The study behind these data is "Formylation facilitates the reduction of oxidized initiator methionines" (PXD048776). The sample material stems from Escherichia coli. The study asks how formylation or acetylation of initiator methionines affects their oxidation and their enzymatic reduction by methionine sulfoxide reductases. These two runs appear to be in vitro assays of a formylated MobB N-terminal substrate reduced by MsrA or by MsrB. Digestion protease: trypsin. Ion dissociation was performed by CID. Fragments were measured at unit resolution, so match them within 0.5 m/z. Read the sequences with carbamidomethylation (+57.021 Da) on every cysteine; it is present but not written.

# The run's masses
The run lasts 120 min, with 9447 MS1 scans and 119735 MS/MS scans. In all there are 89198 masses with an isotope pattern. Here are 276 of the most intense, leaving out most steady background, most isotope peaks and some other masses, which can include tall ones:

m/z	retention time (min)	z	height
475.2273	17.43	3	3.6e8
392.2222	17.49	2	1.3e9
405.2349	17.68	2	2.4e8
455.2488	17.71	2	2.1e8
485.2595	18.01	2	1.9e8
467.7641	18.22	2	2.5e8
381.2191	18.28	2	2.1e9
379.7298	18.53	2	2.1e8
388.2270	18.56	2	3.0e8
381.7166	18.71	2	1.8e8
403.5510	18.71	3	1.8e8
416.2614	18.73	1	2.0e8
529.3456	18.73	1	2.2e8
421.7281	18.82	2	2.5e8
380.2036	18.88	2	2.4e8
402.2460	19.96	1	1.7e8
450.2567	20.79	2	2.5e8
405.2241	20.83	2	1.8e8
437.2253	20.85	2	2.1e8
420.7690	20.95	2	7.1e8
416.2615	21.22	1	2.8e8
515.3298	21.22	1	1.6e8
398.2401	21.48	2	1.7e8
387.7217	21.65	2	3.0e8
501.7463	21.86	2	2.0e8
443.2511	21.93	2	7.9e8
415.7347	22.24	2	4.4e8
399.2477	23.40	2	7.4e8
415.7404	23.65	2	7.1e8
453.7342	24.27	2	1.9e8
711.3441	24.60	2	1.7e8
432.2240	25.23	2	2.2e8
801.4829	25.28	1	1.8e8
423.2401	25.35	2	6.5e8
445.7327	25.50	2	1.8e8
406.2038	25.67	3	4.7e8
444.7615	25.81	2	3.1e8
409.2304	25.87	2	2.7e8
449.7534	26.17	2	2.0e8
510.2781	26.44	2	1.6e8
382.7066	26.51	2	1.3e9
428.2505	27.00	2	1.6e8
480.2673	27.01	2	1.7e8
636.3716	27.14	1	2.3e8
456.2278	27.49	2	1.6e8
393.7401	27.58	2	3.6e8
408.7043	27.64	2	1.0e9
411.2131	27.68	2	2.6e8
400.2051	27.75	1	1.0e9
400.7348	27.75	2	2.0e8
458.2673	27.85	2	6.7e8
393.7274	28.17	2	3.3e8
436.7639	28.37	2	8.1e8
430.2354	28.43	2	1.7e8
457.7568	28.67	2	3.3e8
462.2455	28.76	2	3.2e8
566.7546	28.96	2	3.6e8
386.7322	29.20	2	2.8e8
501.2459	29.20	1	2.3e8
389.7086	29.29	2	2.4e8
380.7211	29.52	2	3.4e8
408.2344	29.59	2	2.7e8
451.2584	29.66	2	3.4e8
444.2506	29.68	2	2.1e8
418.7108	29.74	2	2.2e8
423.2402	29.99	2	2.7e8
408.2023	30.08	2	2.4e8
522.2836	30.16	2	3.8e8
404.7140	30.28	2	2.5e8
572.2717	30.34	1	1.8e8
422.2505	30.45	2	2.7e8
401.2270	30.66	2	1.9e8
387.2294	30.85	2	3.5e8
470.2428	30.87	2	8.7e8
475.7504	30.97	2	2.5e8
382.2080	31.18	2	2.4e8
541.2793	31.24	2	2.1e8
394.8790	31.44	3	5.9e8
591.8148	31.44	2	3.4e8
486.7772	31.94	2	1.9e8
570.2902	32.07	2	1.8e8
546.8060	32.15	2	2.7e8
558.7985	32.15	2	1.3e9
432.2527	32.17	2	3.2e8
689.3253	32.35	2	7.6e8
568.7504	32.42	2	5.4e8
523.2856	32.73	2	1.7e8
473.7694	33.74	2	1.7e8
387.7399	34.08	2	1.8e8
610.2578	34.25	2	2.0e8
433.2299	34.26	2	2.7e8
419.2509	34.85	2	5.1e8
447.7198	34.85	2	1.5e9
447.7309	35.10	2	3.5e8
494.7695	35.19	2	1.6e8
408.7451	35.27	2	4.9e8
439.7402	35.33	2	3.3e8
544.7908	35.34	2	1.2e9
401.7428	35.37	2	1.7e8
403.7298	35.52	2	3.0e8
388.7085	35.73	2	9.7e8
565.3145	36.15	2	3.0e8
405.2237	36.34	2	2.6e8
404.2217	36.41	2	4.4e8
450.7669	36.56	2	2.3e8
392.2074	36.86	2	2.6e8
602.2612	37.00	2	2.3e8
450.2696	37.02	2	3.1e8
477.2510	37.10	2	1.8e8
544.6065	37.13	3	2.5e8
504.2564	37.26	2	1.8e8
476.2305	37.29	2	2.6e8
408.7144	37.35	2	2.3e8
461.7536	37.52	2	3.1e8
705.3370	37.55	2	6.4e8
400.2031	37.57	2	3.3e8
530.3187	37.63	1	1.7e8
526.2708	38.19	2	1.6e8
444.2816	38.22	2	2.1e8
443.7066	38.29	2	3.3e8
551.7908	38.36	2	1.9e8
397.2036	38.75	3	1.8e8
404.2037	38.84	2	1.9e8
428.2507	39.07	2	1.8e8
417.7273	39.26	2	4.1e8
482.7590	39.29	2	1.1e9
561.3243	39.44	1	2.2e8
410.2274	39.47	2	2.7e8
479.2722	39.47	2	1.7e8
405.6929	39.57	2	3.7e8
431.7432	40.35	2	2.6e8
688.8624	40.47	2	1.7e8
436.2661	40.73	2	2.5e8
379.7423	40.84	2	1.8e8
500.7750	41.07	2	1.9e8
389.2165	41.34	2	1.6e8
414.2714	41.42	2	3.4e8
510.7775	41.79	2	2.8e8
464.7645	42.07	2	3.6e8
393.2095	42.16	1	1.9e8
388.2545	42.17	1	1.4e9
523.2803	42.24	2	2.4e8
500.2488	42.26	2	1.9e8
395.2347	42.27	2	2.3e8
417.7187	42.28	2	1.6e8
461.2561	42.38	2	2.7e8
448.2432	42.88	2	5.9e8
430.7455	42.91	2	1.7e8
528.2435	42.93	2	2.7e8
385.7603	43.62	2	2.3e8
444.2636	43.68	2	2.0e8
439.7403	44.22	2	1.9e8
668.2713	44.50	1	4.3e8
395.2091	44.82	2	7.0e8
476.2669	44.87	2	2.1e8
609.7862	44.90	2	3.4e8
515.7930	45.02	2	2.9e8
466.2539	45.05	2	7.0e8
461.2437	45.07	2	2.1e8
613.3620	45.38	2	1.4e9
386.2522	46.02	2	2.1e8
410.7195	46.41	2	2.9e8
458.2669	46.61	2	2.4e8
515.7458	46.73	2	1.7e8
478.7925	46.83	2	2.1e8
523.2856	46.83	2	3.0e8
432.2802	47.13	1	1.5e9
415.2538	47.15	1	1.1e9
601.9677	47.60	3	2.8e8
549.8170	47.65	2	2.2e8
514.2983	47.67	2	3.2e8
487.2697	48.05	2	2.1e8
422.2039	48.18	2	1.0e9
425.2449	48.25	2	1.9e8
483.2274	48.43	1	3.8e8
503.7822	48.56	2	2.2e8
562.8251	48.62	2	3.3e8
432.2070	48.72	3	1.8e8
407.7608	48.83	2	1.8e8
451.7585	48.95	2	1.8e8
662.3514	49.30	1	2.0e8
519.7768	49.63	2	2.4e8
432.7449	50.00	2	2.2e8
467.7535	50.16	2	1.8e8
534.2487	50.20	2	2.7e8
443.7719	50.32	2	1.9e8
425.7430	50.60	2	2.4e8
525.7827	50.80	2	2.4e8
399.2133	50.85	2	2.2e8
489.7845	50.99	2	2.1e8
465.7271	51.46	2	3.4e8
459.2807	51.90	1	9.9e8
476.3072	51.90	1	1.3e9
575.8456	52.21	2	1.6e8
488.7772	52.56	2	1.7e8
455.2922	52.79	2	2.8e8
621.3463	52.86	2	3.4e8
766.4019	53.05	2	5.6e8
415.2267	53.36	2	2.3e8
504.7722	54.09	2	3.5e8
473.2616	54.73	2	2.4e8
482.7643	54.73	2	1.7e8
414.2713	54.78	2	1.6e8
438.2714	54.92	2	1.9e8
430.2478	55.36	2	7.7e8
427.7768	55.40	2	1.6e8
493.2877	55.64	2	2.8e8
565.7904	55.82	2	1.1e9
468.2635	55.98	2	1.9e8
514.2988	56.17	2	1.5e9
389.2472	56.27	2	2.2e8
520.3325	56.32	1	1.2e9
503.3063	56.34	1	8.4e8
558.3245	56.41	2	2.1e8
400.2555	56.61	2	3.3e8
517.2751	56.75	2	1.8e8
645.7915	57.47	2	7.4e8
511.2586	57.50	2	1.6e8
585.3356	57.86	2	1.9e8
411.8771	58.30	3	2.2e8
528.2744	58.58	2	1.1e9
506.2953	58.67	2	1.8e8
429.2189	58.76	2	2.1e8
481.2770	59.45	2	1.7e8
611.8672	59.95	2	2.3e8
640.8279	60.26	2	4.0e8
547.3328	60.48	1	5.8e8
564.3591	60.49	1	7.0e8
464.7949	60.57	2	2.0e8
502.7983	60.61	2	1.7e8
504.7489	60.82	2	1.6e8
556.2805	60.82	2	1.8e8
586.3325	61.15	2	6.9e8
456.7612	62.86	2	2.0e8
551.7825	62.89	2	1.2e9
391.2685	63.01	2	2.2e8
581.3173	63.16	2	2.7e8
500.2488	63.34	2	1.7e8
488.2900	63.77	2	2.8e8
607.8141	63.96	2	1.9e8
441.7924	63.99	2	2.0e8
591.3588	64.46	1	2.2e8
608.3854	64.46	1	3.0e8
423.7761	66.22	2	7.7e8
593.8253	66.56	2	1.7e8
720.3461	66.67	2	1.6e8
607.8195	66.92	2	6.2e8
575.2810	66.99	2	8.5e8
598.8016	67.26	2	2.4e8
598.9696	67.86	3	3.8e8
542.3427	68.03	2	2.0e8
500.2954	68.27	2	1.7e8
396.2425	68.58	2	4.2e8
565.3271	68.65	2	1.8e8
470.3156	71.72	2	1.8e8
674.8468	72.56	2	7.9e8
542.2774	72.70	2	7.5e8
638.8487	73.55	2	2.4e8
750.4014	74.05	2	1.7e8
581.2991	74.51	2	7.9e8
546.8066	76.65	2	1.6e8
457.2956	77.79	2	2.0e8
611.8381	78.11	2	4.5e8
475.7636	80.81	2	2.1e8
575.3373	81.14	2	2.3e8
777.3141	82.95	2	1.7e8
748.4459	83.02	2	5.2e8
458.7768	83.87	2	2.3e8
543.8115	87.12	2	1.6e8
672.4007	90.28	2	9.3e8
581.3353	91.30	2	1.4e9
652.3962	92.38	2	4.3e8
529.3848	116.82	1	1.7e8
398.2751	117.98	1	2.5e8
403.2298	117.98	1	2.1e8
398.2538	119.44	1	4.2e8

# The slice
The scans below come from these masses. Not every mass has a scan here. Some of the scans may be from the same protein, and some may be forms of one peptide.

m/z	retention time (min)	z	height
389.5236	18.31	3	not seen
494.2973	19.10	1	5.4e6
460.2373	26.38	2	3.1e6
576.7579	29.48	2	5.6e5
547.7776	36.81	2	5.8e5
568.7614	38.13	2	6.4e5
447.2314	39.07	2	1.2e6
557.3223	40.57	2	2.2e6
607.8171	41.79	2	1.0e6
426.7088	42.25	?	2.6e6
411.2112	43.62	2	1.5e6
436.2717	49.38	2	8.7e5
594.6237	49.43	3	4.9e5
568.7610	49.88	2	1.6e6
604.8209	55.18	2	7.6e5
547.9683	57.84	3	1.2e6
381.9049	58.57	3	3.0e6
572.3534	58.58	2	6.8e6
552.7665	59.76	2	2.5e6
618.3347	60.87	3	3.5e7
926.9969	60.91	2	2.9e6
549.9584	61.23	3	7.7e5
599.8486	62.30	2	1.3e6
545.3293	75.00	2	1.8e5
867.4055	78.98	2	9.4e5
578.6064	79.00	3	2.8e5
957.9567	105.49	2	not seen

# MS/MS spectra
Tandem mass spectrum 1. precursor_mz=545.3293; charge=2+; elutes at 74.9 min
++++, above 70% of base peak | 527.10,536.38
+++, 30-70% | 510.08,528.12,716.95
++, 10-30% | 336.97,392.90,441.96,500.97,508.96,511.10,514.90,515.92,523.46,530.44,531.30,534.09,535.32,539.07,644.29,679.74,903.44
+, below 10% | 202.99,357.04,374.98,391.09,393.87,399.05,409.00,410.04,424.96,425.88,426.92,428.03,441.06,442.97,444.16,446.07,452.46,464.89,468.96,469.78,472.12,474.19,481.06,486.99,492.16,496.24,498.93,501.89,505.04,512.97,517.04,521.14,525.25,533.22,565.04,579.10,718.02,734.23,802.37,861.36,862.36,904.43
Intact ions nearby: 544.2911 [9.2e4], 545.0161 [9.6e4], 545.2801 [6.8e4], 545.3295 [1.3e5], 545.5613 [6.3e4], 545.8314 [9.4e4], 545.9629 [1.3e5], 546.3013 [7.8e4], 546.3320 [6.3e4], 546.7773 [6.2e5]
Peak annotations:
m/z 357.04: b4-H2O
m/z 374.98: b4
m/z 428.03: b5-H2O
m/z 444.16: y4
m/z 446.07: b5
m/z 452.46: y9^2
m/z 536.38: prec-H2O^2
m/z 644.29: y6
m/z 802.37: y8
m/z 903.44: y9
m/z 904.43: y9 isotope
Putative peptide: SVTSAISLLAK - 99%
Source protein: Oxalyl-CoA decarboxylase (oxc, P0AFI1)

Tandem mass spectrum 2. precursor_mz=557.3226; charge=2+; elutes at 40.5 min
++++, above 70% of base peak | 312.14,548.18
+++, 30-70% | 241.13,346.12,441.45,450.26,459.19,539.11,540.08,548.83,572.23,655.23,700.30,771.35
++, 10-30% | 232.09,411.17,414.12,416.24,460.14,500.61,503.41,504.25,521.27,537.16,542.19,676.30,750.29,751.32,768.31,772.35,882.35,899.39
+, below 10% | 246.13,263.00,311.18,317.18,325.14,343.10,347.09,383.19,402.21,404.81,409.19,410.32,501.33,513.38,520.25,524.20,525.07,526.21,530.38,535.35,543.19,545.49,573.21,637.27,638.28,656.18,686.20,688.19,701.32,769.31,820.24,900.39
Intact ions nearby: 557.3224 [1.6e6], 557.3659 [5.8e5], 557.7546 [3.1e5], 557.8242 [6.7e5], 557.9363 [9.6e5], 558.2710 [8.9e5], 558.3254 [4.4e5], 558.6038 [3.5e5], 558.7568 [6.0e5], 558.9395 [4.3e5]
Peak annotations:
m/z 232.09: y2
m/z 325.14: b3-H2O
m/z 343.10: b3
m/z 346.12: y3
m/z 414.12: b4
m/z 450.26: y8^2
m/z 459.19: y4
m/z 460.14: y4 isotope
m/z 500.61: y9^2
m/z 524.20: b5-H2O
m/z 525.07: b5-NH3
m/z 542.19: b5
m/z 543.19: b5 isotope
m/z 548.18: prec-H2O^2
m/z 572.23: y5
m/z 573.21: y5 isotope
m/z 637.27: b6-H2O
m/z 655.23: b6
m/z 656.18: b6 isotope
m/z 700.30: y6
m/z 701.32: y6 isotope
m/z 750.29: b7-H2O
m/z 751.32: b7-NH3
m/z 768.31: b7
m/z 769.31: b7 isotope
m/z 771.35: y7
m/z 772.35: y7 isotope
m/z 882.35: b8 or y8-NH3
m/z 899.39: y8
m/z 900.39: y8 isotope
Putative peptide: LTQAQLINGR - 99%
Source protein: Uncharacterized protein YaiL (yaiL, P51024)

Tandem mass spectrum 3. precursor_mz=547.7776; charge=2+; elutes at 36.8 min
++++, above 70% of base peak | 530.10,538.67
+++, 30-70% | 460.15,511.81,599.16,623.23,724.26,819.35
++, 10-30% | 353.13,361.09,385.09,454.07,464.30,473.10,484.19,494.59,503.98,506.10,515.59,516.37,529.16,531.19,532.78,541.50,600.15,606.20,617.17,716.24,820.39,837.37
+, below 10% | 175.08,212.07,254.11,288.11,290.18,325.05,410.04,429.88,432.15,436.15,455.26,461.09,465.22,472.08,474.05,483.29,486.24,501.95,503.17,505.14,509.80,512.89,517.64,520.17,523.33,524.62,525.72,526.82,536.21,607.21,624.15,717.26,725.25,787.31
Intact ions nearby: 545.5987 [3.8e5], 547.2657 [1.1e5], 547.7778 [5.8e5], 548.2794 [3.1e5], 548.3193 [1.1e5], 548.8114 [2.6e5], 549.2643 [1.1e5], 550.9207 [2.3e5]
Peak annotations:
m/z 175.08: y1
m/z 290.18: y2
m/z 353.13: b3-H2O
m/z 361.09: y3
m/z 454.07: b4-H2O
m/z 460.15: y4
m/z 461.09: y4 isotope
m/z 472.08: b4
m/z 483.29: y8^2
m/z 538.67: prec-H2O^2
m/z 606.20: y5-NH3
m/z 617.17: b5-H2O
m/z 623.23: y5
m/z 624.15: y5 isotope
m/z 716.24: b6-H2O
m/z 724.26: y6
m/z 725.25: y6 isotope
m/z 787.31: b7-H2O
m/z 837.37: y7
Putative peptide: EQITYVADR - 99%
Source protein: dTDP-glucose 4,6-dehydratase 1 (rfbB, P37759)

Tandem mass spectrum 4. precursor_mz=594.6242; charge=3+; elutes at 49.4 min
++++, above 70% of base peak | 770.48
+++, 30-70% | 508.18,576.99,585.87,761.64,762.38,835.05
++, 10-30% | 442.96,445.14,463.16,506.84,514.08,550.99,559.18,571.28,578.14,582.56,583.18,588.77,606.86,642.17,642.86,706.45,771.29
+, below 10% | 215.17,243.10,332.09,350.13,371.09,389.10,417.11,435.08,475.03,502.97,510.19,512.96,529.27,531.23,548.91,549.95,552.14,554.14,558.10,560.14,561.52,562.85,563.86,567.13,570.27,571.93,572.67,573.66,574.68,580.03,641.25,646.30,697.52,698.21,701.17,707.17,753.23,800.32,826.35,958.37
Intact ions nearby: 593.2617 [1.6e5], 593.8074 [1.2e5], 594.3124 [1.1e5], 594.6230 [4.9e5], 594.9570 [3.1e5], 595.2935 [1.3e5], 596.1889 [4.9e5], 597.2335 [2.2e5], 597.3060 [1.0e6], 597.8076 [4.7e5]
Peak annotations:
m/z 215.17: a2
m/z 243.10: b2
m/z 371.09: b3
m/z 442.96: y7^2
m/z 506.84: y8^2
m/z 514.08: y13^3
m/z 570.27: b5
m/z 571.28: y9^2 or b10^2
m/z 588.77: prec-H2O^3
m/z 606.86: y10^2
m/z 642.17: y11^2
m/z 697.52: y12-H2O^2
m/z 706.45: y12^2
m/z 770.48: y13^2 or b7
m/z 835.05: y14^2
Putative peptide: IEQQAAEQGWESLHR - 99%
Source protein: tRNA dimethylallyltransferase (miaA, Q8XDN3)

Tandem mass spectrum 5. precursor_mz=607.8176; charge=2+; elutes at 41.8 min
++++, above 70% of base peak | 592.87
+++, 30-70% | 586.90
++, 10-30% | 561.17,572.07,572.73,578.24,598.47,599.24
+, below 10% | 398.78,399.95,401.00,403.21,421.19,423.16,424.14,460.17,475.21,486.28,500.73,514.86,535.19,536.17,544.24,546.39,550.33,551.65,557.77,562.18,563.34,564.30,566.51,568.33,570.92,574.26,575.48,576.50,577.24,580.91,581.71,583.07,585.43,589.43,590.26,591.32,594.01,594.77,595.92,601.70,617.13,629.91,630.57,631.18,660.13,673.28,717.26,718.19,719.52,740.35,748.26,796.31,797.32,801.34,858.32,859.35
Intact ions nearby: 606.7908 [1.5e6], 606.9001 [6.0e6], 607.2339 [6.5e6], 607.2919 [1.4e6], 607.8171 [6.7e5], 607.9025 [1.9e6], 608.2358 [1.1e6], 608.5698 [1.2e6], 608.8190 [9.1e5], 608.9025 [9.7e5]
Peak annotations:
m/z 475.21: y3
m/z 574.26: y4
m/z 673.28: y5
m/z 740.35: b8
m/z 858.32: y7
m/z 859.35: y7 isotope
Putative peptide: DAGIGQVVYHR - 90%
Source protein: 3-keto-L-gulonate-6-phosphate decarboxylase UlaD (ulaD, P39304)

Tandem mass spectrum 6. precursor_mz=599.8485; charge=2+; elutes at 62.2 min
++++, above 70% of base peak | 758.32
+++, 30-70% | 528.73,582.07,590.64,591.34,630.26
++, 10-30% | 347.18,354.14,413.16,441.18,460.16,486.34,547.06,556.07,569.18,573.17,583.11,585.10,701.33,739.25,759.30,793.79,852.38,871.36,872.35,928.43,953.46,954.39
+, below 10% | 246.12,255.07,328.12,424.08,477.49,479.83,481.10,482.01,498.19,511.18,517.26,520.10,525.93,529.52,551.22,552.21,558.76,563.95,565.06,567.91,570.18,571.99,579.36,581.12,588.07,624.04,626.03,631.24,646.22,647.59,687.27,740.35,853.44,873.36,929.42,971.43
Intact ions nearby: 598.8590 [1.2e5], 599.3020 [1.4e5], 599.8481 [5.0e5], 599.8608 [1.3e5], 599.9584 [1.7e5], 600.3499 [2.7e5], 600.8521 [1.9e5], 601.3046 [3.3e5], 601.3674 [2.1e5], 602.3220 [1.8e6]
Peak annotations:
m/z 246.12: y2
m/z 328.12: b4
m/z 347.18: y3
m/z 413.16: a5
m/z 424.08: b5-NH3
m/z 441.18: b5
m/z 460.16: y4
m/z 481.10: b6-NH3
m/z 498.19: b6
m/z 528.73: y11^2
m/z 551.22: b7-H2O
m/z 569.18: b7
m/z 570.18: b7 isotope
m/z 573.17: y5
m/z 590.64: prec-H2O^2
m/z 630.26: y6
m/z 631.24: y6 isotope
m/z 701.33: y7
m/z 739.25: b9
m/z 758.32: y8
m/z 759.30: y8 isotope
m/z 852.38: b10
m/z 871.36: y9
m/z 928.43: y10
m/z 929.42: y10 isotope
m/z 953.46: b11
m/z 954.39: b11 isotope
Putative peptide: AAQGIGAGLLTAR - 99%
Source protein: UPF0283 membrane protein YcjF (ycjF, Q8X8K9)

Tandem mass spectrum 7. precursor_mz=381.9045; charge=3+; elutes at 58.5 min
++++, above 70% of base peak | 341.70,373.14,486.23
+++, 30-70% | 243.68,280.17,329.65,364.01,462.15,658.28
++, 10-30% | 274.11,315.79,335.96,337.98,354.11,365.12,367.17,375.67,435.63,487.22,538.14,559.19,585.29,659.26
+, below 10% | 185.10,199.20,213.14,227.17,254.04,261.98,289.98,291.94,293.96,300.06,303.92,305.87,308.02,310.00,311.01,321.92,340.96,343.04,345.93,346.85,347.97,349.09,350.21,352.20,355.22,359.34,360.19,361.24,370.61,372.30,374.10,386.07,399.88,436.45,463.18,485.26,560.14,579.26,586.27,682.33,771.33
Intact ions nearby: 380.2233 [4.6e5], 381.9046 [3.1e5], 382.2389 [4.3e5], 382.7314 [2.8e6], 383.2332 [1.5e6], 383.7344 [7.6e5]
Peak annotations:
m/z 243.68: y4^2
m/z 274.11: y2
m/z 280.17: b5^2
m/z 329.65: b6^2
m/z 341.70: y6^2
m/z 349.09: b3
m/z 373.14: y3
m/z 374.10: y3 isotope
m/z 435.63: b8^2
m/z 462.15: b4
m/z 463.18: b4 isotope
m/z 485.26: b9^2
m/z 486.23: y4
m/z 487.22: y4 isotope
m/z 559.19: b5
m/z 560.14: b5 isotope
m/z 585.29: y5
m/z 586.27: y5 isotope
m/z 658.28: b6
m/z 659.26: b6 isotope
m/z 682.33: y6
m/z 771.33: b7
Putative peptide: [Delta:H(2)C(2)]-HANLPVLVVR - 80% or other - 20%
Source protein: Universal stress protein UP12 (uspG, P39177), if the peptide is right

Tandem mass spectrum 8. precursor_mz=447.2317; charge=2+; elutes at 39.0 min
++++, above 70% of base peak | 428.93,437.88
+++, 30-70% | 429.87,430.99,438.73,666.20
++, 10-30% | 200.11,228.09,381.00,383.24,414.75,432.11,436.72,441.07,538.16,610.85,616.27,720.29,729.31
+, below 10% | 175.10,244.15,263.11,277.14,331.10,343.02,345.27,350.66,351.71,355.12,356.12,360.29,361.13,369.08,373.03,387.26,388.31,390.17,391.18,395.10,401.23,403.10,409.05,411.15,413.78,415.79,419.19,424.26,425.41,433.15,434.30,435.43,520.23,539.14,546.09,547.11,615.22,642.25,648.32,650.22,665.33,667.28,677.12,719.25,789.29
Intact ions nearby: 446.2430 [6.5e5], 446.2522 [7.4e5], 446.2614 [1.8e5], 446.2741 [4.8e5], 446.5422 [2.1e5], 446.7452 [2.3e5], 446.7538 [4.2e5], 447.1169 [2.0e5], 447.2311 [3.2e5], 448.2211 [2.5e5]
Peak annotations:
m/z 200.11: a2
m/z 228.09: b2
m/z 244.15: y2
m/z 356.12: b3
m/z 373.03: y3-H2O
m/z 390.17: y6^2
m/z 437.88: prec-H2O^2
m/z 538.16: y4
m/z 539.14: y4 isotope
m/z 650.22: b5
m/z 666.20: y5
m/z 667.28: y5 isotope
m/z 729.31: b6-H2O
Putative peptide: NLQFM[Oxidation]PK - 65% or other - 35%
Source protein: Probable iron export ATP-binding protein FetA (fetA, P77279), if the peptide is right

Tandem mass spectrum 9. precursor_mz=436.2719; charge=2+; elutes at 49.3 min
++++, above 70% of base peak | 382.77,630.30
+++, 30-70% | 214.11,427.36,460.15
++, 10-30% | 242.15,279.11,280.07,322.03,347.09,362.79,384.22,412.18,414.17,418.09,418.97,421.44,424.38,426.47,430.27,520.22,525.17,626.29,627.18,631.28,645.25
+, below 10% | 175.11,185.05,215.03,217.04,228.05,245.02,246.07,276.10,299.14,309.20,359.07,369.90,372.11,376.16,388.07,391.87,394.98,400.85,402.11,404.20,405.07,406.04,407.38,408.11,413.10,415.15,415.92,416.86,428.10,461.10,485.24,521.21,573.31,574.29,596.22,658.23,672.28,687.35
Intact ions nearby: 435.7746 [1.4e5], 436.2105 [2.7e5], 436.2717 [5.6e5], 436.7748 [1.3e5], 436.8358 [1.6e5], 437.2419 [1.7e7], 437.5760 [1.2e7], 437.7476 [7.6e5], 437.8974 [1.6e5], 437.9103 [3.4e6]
Relative to scan 6, the neutral mass is about 327.15 Da lighter. Shared peaks include that scan's y2, y3, y4, y5 and y6. Shifted by that mass: scan 6's b7 to 242.15 (b3 here), b9 to 412.18 (b5 here), b10 to 525.17 (b6 here), b11 to 626.29 (b7 here).
Peak annotations:
m/z 175.11: y1
m/z 214.11: a3
m/z 228.05: y2-H2O
m/z 242.15: b3
m/z 246.07: y2
m/z 299.14: b4
m/z 347.09: y3
m/z 384.22: a5
m/z 412.18: b5
m/z 413.10: b5 isotope
m/z 427.36: prec-H2O^2
m/z 460.15: y4
m/z 461.10: y4 isotope
m/z 525.17: b6
m/z 573.31: y5
m/z 626.29: b7
m/z 630.30: y6
m/z 631.28: y6 isotope
Putative peptide: IGAGLLTAR - 99%
Source protein: UPF0283 membrane protein YcjF (ycjF, Q8X8K9)

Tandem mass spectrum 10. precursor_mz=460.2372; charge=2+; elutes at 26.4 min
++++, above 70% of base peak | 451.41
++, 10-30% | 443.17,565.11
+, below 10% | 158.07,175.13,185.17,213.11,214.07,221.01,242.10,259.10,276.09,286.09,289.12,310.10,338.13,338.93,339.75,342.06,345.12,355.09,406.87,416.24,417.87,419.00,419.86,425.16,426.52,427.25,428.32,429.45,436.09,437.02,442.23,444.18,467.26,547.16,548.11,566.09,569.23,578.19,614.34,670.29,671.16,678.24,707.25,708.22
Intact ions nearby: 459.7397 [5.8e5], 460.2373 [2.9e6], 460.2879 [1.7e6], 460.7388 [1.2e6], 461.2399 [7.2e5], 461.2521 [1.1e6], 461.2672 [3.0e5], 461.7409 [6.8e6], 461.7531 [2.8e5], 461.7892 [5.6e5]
Peak annotations:
m/z 175.13: y1
m/z 289.12: y2
m/z 338.13: b3-NH3
m/z 339.75: y5^2
m/z 436.09: y3
m/z 437.02: y3 isotope
m/z 451.41: prec-H2O^2
m/z 565.11: y4
m/z 566.09: y4 isotope
m/z 678.24: y5
Putative peptide: QLIEM[Oxidation]NR - 99%
Source protein: Uncharacterized protein YaiL (yaiL, P51024)

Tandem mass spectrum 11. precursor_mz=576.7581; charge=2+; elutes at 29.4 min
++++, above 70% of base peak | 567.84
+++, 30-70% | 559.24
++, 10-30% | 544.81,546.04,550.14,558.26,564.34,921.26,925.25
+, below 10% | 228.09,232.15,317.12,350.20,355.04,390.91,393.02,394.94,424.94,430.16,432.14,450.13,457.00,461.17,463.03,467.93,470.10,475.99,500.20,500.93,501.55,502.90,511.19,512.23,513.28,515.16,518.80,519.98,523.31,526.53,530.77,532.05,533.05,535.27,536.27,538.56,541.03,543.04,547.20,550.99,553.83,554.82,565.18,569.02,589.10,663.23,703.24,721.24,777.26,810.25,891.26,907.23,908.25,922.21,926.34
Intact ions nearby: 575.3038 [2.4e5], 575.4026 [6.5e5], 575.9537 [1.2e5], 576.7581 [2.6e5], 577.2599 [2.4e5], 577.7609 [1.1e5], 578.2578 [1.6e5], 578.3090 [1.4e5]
Peak annotations:
m/z 228.09: b2
m/z 232.15: y2
m/z 432.14: y3-H2O
m/z 450.13: y3
m/z 511.19: y8-H2O^2
m/z 519.98: y8^2
m/z 564.34: y4
m/z 565.18: y4 isotope
m/z 567.84: prec-H2O^2
m/z 589.10: b5
m/z 663.23: y5
m/z 703.24: b6
m/z 810.25: y6
m/z 907.23: y7-H2O
m/z 921.26: b7
m/z 922.21: b7 isotope
m/z 925.25: y7
m/z 926.34: y7 isotope
Putative peptide: LNDM[Oxidation]VNW[Dioxidation]GR - 90%
Source protein: NADH-quinone oxidoreductase subunit B (nuoB, P0AFC9)

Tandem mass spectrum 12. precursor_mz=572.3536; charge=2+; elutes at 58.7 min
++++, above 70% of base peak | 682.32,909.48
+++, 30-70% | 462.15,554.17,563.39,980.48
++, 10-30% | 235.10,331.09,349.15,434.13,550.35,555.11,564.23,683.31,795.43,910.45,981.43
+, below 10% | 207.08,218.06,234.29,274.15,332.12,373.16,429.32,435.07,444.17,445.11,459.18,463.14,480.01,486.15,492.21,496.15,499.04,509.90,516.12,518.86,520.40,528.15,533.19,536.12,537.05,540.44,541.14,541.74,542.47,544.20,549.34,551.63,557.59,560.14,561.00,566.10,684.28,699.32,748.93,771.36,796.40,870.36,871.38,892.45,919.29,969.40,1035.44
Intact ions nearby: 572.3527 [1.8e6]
Peak annotations:
m/z 207.08: a2
m/z 235.10: b2
m/z 274.15: y2
m/z 331.09: b3-H2O
m/z 349.15: b3
m/z 373.16: y3
m/z 434.13: a4
m/z 444.17: b4-H2O
m/z 462.15: b4
m/z 463.14: b4 isotope
m/z 486.15: y4
m/z 541.14: b5-H2O
m/z 563.39: prec-H2O^2
m/z 682.32: y6
m/z 683.31: y6 isotope
m/z 771.36: b7
m/z 795.43: y7
m/z 796.40: y7 isotope
m/z 870.36: b8
m/z 871.38: b8 isotope
m/z 892.45: y8-NH3
m/z 909.48: y8
m/z 910.45: y8 isotope
m/z 969.40: b9
m/z 980.48: y9
m/z 981.43: y9 isotope
Putative peptide: [Delta:H(2)C(2)]-HANLPVLVVR - 75% or other - 25%
Source protein: Universal stress protein UP12 (uspG, P39177), if the peptide is right

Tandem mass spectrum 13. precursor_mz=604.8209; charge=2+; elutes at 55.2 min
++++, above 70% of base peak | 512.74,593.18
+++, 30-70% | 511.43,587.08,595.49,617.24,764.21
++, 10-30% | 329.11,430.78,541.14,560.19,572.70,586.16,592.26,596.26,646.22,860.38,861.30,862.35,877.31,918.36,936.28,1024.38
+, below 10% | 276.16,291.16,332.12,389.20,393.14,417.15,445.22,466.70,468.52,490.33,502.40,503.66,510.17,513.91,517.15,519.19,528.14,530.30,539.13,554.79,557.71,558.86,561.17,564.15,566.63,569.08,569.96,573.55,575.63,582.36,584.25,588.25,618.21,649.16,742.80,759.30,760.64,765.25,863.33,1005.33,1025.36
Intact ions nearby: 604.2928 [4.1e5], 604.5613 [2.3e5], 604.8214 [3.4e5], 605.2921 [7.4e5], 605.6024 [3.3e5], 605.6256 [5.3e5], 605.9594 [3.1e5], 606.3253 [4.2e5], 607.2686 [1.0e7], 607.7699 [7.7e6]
Peak annotations:
m/z 291.16: y3
m/z 332.12: b3
m/z 417.15: a4
m/z 445.22: b4
m/z 512.74: y10^2
m/z 560.19: y6
m/z 561.17: y6 isotope
m/z 564.15: a5
m/z 592.26: b5
m/z 595.49: prec-H2O^2
m/z 617.24: y7
m/z 618.21: y7 isotope
m/z 649.16: b6
m/z 764.21: y8
m/z 765.25: y8 isotope
m/z 860.38: y9-NH3
m/z 877.31: y9
m/z 918.36: b9
m/z 1005.33: b10
m/z 1024.38: y10
m/z 1025.36: y10 isotope
Putative peptide: AIFLM[Oxidation]GPTASGK - 99%
Source protein: tRNA dimethylallyltransferase (miaA, Q8XDN3)

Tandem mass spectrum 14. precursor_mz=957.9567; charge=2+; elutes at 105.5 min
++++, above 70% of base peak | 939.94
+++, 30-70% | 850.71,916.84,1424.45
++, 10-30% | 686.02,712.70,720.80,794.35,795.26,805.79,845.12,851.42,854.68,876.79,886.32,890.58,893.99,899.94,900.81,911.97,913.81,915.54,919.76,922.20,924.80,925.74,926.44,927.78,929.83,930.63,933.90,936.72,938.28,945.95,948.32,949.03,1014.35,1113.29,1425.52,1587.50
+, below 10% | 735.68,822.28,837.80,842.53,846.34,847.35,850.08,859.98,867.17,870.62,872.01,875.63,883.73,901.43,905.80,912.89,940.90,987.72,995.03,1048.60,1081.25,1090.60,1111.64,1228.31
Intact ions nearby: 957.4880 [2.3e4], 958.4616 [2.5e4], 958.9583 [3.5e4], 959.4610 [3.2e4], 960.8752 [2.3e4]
Peak annotations:
m/z 712.70: y12^2
m/z 794.35: y13^2
m/z 850.71: y14^2
m/z 867.17: y7
m/z 901.43: b8
m/z 949.03: prec-H2O^2
m/z 1014.35: y8
m/z 1113.29: y9
m/z 1228.31: y10
m/z 1424.45: y12
m/z 1425.52: y12 isotope
m/z 1587.50: y13
Putative peptide: TIIM[Dioxidation]PVDVFEM[Oxidation]ELSDK - 40% or other - 60%
Source protein: Universal stress protein UP12 (uspG, P39177), if the peptide is right

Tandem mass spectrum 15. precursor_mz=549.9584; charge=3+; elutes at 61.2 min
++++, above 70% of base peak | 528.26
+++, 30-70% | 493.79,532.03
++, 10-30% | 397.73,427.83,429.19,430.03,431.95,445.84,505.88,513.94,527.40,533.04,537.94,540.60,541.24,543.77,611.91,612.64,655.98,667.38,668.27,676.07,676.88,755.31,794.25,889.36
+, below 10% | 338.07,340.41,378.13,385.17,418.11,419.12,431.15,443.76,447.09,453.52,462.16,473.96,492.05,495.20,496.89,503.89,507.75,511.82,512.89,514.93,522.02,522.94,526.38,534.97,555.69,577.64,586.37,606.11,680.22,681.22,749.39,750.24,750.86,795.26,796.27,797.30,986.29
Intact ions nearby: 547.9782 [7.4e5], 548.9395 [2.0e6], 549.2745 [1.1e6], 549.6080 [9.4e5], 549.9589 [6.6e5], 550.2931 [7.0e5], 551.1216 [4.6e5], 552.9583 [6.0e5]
Peak annotations:
m/z 338.07: y2
m/z 397.73: y7^2
m/z 427.83: b7^2
m/z 493.79: y4
m/z 513.94: b9^2
m/z 543.77: prec-H2O^3
m/z 577.64: b10^2
m/z 606.11: b11^2
m/z 655.98: b12^2 or b5
m/z 755.31: b6
m/z 794.25: y7
m/z 795.26: y7 isotope
Putative peptide: RPLSW[Oxidation]VVGDQGVYR - 35% or RP[Oxidation]LSWVVGDQGVYR - 5% or other - 60%
Source protein: NADH-quinone oxidoreductase subunit B (nuoB, P0AFC9), if the peptide is right

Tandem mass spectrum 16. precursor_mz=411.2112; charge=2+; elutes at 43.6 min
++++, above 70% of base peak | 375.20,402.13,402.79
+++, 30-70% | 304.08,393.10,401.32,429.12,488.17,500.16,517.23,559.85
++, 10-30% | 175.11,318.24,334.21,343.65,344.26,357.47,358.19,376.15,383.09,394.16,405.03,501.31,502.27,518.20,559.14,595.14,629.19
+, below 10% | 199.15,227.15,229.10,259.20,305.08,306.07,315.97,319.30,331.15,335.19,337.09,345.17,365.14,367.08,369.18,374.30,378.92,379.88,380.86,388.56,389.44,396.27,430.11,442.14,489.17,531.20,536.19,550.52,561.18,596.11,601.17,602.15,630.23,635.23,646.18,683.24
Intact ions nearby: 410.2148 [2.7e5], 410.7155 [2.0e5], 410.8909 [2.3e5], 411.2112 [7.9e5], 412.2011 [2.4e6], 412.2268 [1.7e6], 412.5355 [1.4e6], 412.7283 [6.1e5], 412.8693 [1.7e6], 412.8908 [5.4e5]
Peak annotations:
m/z 175.11: y1
m/z 304.08: y2
m/z 306.07: a3
m/z 318.24: y5^2
m/z 334.21: b3
m/z 358.19: y3-NH3
m/z 375.20: y3
m/z 376.15: y3 isotope
m/z 402.13: prec-H2O^2
m/z 488.17: y4
m/z 489.17: y4 isotope
m/z 629.19: b6-H2O
m/z 630.23: b6-H2O isotope
m/z 635.23: y5
Putative peptide: EGFLAER - 99%
Source protein: Putative Lon protease homolog (ycbZ, P75867)

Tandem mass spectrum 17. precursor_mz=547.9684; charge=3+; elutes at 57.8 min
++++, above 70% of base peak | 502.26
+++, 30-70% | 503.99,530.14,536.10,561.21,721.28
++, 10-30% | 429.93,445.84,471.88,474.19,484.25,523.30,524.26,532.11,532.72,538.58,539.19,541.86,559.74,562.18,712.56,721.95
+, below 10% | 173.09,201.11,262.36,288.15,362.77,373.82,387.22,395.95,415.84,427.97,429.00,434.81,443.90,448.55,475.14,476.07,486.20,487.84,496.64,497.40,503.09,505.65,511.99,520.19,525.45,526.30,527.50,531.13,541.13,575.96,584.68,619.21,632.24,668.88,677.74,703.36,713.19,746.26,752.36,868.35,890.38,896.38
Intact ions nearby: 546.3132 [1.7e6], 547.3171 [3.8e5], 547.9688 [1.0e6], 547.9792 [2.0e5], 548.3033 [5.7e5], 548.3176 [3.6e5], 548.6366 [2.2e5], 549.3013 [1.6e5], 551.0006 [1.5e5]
Peak annotations:
m/z 173.09: a2
m/z 201.11: b2
m/z 387.22: y3
m/z 445.84: y9^2
m/z 474.19: y4
m/z 475.14: y4 isotope
m/z 502.26: y10^2
m/z 505.65: b10^2
m/z 541.13: b11^2
m/z 561.21: y5
m/z 562.18: y5 isotope
m/z 584.68: b12^2
m/z 632.24: y6
m/z 721.28: y14^2
m/z 746.26: y7
m/z 752.36: b7
m/z 890.38: y9
m/z 896.38: b9
Putative peptide: SISTHLLGSNASSVIR - 99%
Source protein: Universal stress protein UP12 (uspG, P39177)

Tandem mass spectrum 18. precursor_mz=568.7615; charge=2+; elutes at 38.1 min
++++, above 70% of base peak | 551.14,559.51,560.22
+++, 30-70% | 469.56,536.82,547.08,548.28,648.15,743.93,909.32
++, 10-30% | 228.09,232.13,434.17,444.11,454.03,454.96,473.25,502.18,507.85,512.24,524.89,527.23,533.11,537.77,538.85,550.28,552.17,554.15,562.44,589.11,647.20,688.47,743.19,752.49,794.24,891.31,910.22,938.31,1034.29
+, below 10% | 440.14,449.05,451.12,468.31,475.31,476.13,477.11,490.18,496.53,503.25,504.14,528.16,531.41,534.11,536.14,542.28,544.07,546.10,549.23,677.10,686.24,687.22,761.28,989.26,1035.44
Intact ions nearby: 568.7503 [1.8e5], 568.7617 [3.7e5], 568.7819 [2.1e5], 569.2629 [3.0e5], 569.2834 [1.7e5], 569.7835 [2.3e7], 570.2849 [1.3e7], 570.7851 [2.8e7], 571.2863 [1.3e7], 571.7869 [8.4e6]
Compared with scan 11, this peptide measures about 15.99 Da lighter. Recurring here: that scan's b2, b5 and y2. Moved by the same mass: that scan's y3 to 434.17, y4 to 548.28, y5 to 647.20, y6 to 794.24, y7 to 909.32.
Peak annotations:
m/z 228.09: b2
m/z 232.13: y2
m/z 434.17: y3
m/z 490.18: b4
m/z 512.24: y8^2
m/z 548.28: y4
m/z 549.23: y4 isotope
m/z 559.51: prec-H2O^2
m/z 589.11: b5
m/z 647.20: y5
m/z 686.24: b6-NH3
m/z 794.24: y6
m/z 891.31: y7-H2O
m/z 909.32: y7
m/z 910.22: y7 isotope
Putative peptide: LNDM[Oxidation]VNW[Oxidation]GR - 90%
Source protein: NADH-quinone oxidoreductase subunit B (nuoB, P0AFC9)

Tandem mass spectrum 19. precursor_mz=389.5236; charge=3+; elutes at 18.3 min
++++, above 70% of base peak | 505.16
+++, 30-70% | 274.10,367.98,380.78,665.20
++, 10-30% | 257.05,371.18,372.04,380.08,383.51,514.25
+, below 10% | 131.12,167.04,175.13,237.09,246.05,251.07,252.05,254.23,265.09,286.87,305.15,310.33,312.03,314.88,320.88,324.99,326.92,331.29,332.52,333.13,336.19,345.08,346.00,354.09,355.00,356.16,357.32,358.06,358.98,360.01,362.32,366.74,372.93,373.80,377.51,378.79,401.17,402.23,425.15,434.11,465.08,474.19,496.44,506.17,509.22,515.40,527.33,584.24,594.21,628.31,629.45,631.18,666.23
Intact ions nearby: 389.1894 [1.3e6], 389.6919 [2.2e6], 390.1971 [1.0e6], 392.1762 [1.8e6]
Peak annotations:
m/z 175.13: y1
m/z 371.18: b6^2
m/z 383.51: prec-H2O^3
m/z 594.21: b5
Putative peptide: HNVNEM[Oxidation]IHR picked at isotope +1 - 70% or other - 30%
Source protein: Probable iron export ATP-binding protein FetA (fetA, P77279), if the peptide is right

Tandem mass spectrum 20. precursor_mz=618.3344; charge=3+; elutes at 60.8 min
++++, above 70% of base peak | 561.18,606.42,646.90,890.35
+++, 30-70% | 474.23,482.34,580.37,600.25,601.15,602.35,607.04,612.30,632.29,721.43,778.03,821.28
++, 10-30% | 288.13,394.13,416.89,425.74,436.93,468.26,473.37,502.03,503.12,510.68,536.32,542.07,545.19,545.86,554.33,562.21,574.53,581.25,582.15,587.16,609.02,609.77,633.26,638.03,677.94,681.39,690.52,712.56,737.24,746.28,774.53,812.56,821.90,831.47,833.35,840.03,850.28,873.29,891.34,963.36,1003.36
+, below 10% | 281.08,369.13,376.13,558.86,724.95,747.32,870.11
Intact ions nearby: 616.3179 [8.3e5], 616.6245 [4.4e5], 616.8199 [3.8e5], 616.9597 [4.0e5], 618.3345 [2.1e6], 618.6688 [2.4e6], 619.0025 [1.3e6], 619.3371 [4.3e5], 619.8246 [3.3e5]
Relative to scan 17, this peptide measures about 211.10 Da heavier. Recurring here: that scan's y4, y5, y6, y7, y9 and y14^2. Shifted by that mass, divided by the ion's charge: scan 17's b7 to 963.36 (b9 here), b11^2 to 646.90 (b13^2 here), b12^2 to 690.52 (b14^2 here).
Peak annotations:
m/z 281.08: b3-H2O or y5^2
m/z 288.13: y2
m/z 369.13: y3-H2O or b7^2
m/z 394.13: b4-H2O
m/z 425.74: b8^2
m/z 474.23: y4
m/z 482.34: b9^2
m/z 510.68: b10^2
m/z 554.33: b11^2
m/z 558.86: y11^2
m/z 561.18: y5
m/z 562.21: y5 isotope
m/z 580.37: y17^3
m/z 600.25: b6
m/z 612.30: prec-H2O^3
m/z 632.29: y6
m/z 633.26: y6 isotope
m/z 646.90: b13^2
m/z 677.94: y13^2
m/z 681.39: b14-H2O^2
m/z 690.52: b14^2
m/z 721.43: y14^2
m/z 724.95: b15-H2O^2
m/z 737.24: b7
m/z 746.28: y7
m/z 747.32: y7 isotope
m/z 778.03: y15^2
m/z 821.28: y16^2
m/z 833.35: y8
m/z 840.03: b17^2
m/z 850.28: b8
m/z 870.11: y17^2
m/z 890.35: y9
m/z 891.34: y9 isotope
m/z 963.36: b9
m/z 1003.36: y10
Putative peptide: NPSISTHLLGSNASSVIR - 99%
Source protein: Universal stress protein UP12 (uspG, P39177)

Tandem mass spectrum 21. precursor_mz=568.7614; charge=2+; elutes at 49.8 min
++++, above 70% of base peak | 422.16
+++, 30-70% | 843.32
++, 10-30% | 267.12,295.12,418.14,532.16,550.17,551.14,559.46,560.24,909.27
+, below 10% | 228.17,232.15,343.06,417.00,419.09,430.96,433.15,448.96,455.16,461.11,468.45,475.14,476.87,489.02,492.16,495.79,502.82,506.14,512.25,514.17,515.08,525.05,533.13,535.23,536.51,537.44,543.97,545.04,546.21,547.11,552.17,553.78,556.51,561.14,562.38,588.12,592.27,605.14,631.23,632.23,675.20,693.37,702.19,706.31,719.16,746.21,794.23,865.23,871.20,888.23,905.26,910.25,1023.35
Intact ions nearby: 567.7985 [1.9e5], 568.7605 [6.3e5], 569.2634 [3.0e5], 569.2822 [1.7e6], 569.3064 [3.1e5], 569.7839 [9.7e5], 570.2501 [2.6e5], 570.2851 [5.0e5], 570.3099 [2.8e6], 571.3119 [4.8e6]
Relative to scan 11, this peptide measures about 15.99 Da lighter. Recurring here: scan 11's b2 and y2. Shifted by that mass: scan 11's b7 to 905.26, y6 to 794.23, y7 to 909.27.
Peak annotations:
m/z 228.17: b2
m/z 232.15: y2
m/z 267.12: y4^2
m/z 343.06: b3
m/z 418.14: y3
m/z 419.09: y3 isotope
m/z 489.02: b4-NH3
m/z 506.14: b4
m/z 514.17: y4-H2O
m/z 532.16: y4
m/z 533.13: y4 isotope
m/z 559.46: prec-H2O^2
m/z 588.12: b5-NH3
m/z 605.14: b5
m/z 631.23: y5
m/z 632.23: y5 isotope
m/z 702.19: b6-NH3
m/z 719.16: b6
m/z 794.23: y6
m/z 888.23: b7-NH3
m/z 905.26: b7
m/z 909.27: y7
m/z 910.25: y7 isotope
m/z 1023.35: y8
Putative peptide: LNDM[Dioxidation]VNWGR - 90%
Source protein: NADH-quinone oxidoreductase subunit B (nuoB, P0AFC9)

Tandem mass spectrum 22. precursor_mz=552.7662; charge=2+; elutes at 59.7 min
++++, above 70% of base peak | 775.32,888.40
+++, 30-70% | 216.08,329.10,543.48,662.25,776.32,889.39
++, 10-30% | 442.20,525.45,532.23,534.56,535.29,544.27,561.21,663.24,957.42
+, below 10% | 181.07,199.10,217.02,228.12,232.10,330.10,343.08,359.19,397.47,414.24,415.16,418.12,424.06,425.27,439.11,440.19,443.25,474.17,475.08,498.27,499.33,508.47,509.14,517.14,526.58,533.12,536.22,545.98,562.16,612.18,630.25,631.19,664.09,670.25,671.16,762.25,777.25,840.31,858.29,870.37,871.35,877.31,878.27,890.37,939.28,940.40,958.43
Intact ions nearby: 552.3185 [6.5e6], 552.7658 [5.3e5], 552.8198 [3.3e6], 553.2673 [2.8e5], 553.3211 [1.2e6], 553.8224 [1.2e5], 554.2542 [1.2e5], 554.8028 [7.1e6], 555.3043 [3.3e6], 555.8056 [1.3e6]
Against scan 21, the neutral mass is about 31.99 Da lighter. Recurring here: scan 21's b2, b3, y2, y3, y4 and y5. Moved by the same mass: that scan's b4 to 474.17, y6 to 762.25, y7 to 877.31.
Peak annotations:
m/z 228.12: b2
m/z 232.10: y2
m/z 343.08: b3
m/z 418.12: y3
m/z 474.17: b4
m/z 475.08: b4 isotope
m/z 532.23: y4
m/z 533.12: y4 isotope
m/z 543.48: prec-H2O^2
m/z 631.19: y5
m/z 670.25: b6-NH3
m/z 762.25: y6
m/z 877.31: y7
m/z 878.27: y7 isotope
Putative peptide: LNDMVNWGR - 90%
Source protein: NADH-quinone oxidoreductase subunit B (nuoB, P0AFC9)

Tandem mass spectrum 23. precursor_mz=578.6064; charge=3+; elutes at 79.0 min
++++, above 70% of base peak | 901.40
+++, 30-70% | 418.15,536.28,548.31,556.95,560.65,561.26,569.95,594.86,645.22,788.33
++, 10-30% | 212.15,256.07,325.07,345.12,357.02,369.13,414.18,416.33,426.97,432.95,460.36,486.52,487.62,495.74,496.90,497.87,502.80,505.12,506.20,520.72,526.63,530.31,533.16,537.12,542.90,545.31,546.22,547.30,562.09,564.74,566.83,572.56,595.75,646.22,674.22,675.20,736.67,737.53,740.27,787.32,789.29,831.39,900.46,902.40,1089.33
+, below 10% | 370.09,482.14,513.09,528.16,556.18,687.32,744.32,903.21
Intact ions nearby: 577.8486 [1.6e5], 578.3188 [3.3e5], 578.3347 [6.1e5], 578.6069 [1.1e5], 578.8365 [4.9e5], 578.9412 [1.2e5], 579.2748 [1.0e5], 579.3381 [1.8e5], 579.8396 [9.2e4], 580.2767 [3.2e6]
Peak annotations:
m/z 416.33: y8^2
m/z 418.15: y4
m/z 495.74: b9^2
m/z 497.87: y9^2
m/z 536.28: b10-H2O^2
m/z 545.31: b10^2 or y10-H2O^2
m/z 546.22: y5
m/z 594.86: b11^2
m/z 645.22: y6
m/z 646.22: y6 isotope
m/z 687.32: b13^2
m/z 740.27: b7
m/z 744.32: y7
m/z 831.39: y8
m/z 1089.33: b10
Putative peptide: SGGM[Oxidation]YDIYSVVQGVDK - 90%
Source protein: NADH-quinone oxidoreductase subunit B (nuoB, P0AFC9)

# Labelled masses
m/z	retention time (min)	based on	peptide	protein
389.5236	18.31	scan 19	HNVNEM[Oxidation]IHR picked at isotope +1 (uncertain)	fetA, if the peptide is right
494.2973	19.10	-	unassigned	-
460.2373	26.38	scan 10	QLIEM[Oxidation]NR	yaiL
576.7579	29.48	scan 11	LNDM[Oxidation]VNW[Dioxidation]GR	nuoB
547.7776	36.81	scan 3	EQITYVADR	rfbB
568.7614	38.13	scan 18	LNDM[Oxidation]VNW[Oxidation]GR	nuoB
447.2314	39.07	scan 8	NLQFM[Oxidation]PK (uncertain)	fetA, if the peptide is right
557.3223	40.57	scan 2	LTQAQLINGR	yaiL
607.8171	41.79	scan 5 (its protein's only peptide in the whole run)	DAGIGQVVYHR	ulaD (rests on one peptide)
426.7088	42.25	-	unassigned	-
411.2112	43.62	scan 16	EGFLAER	ycbZ
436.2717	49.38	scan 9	IGAGLLTAR	ycjF
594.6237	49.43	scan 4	IEQQAAEQGWESLHR	miaA
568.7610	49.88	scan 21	LNDM[Dioxidation]VNWGR	nuoB
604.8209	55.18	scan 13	AIFLM[Oxidation]GPTASGK	miaA
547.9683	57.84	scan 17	SISTHLLGSNASSVIR	uspG
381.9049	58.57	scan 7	[Delta:H(2)C(2)]-HANLPVLVVR (uncertain)	uspG, if the peptide is right
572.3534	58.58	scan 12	[Delta:H(2)C(2)]-HANLPVLVVR (uncertain)	uspG, if the peptide is right
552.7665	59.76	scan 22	LNDMVNWGR	nuoB
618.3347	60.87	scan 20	NPSISTHLLGSNASSVIR	uspG
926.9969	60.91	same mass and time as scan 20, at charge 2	NPSISTHLLGSNASSVIR	uspG
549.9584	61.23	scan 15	RPLSW[Oxidation]VVGDQGVYR (only a guess)	nuoB, if the peptide is right
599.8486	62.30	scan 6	AAQGIGAGLLTAR	ycjF
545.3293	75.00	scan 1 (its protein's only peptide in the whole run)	SVTSAISLLAK	oxc (rests on one peptide)
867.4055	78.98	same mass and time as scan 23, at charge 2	SGGM[Oxidation]YDIYSVVQGVDK	nuoB
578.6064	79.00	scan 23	SGGM[Oxidation]YDIYSVVQGVDK	nuoB
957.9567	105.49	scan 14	TIIM[Dioxidation]PVDVFEM[Oxidation]ELSDK (only a guess)	uspG, if the peptide is right

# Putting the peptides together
- Scans 2 and 10: 2 peptides of Uncharacterized protein YaiL (yaiL, P51024). These scans cover residues 75-81 and 107-116 of its 179 residues.
- Scans 4 and 13: 2 peptides of tRNA dimethylallyltransferase (miaA, Q8XDN3). These scans cover residues 12-23 and 133-147 of its 316 residues.
- Scans 6 and 9: 2 peptides of UPF0283 membrane protein YcjF (ycjF, Q8X8K9). These scans cover residues 295-307 of its 353 residues.
- Scans 11, 18, 21, 22 and 23: 2 peptides of NADH-quinone oxidoreductase subunit B (nuoB, P0AFC9). These scans cover residues 42-50 and 132-147 of its 220 residues. Scan 15 may belong here too.
- Scans 17 and 20: 2 peptides of Universal stress protein UP12 (uspG, P39177). These scans cover residues 115-132 of its 142 residues. Scans 7, 12 and 14 may belong here too.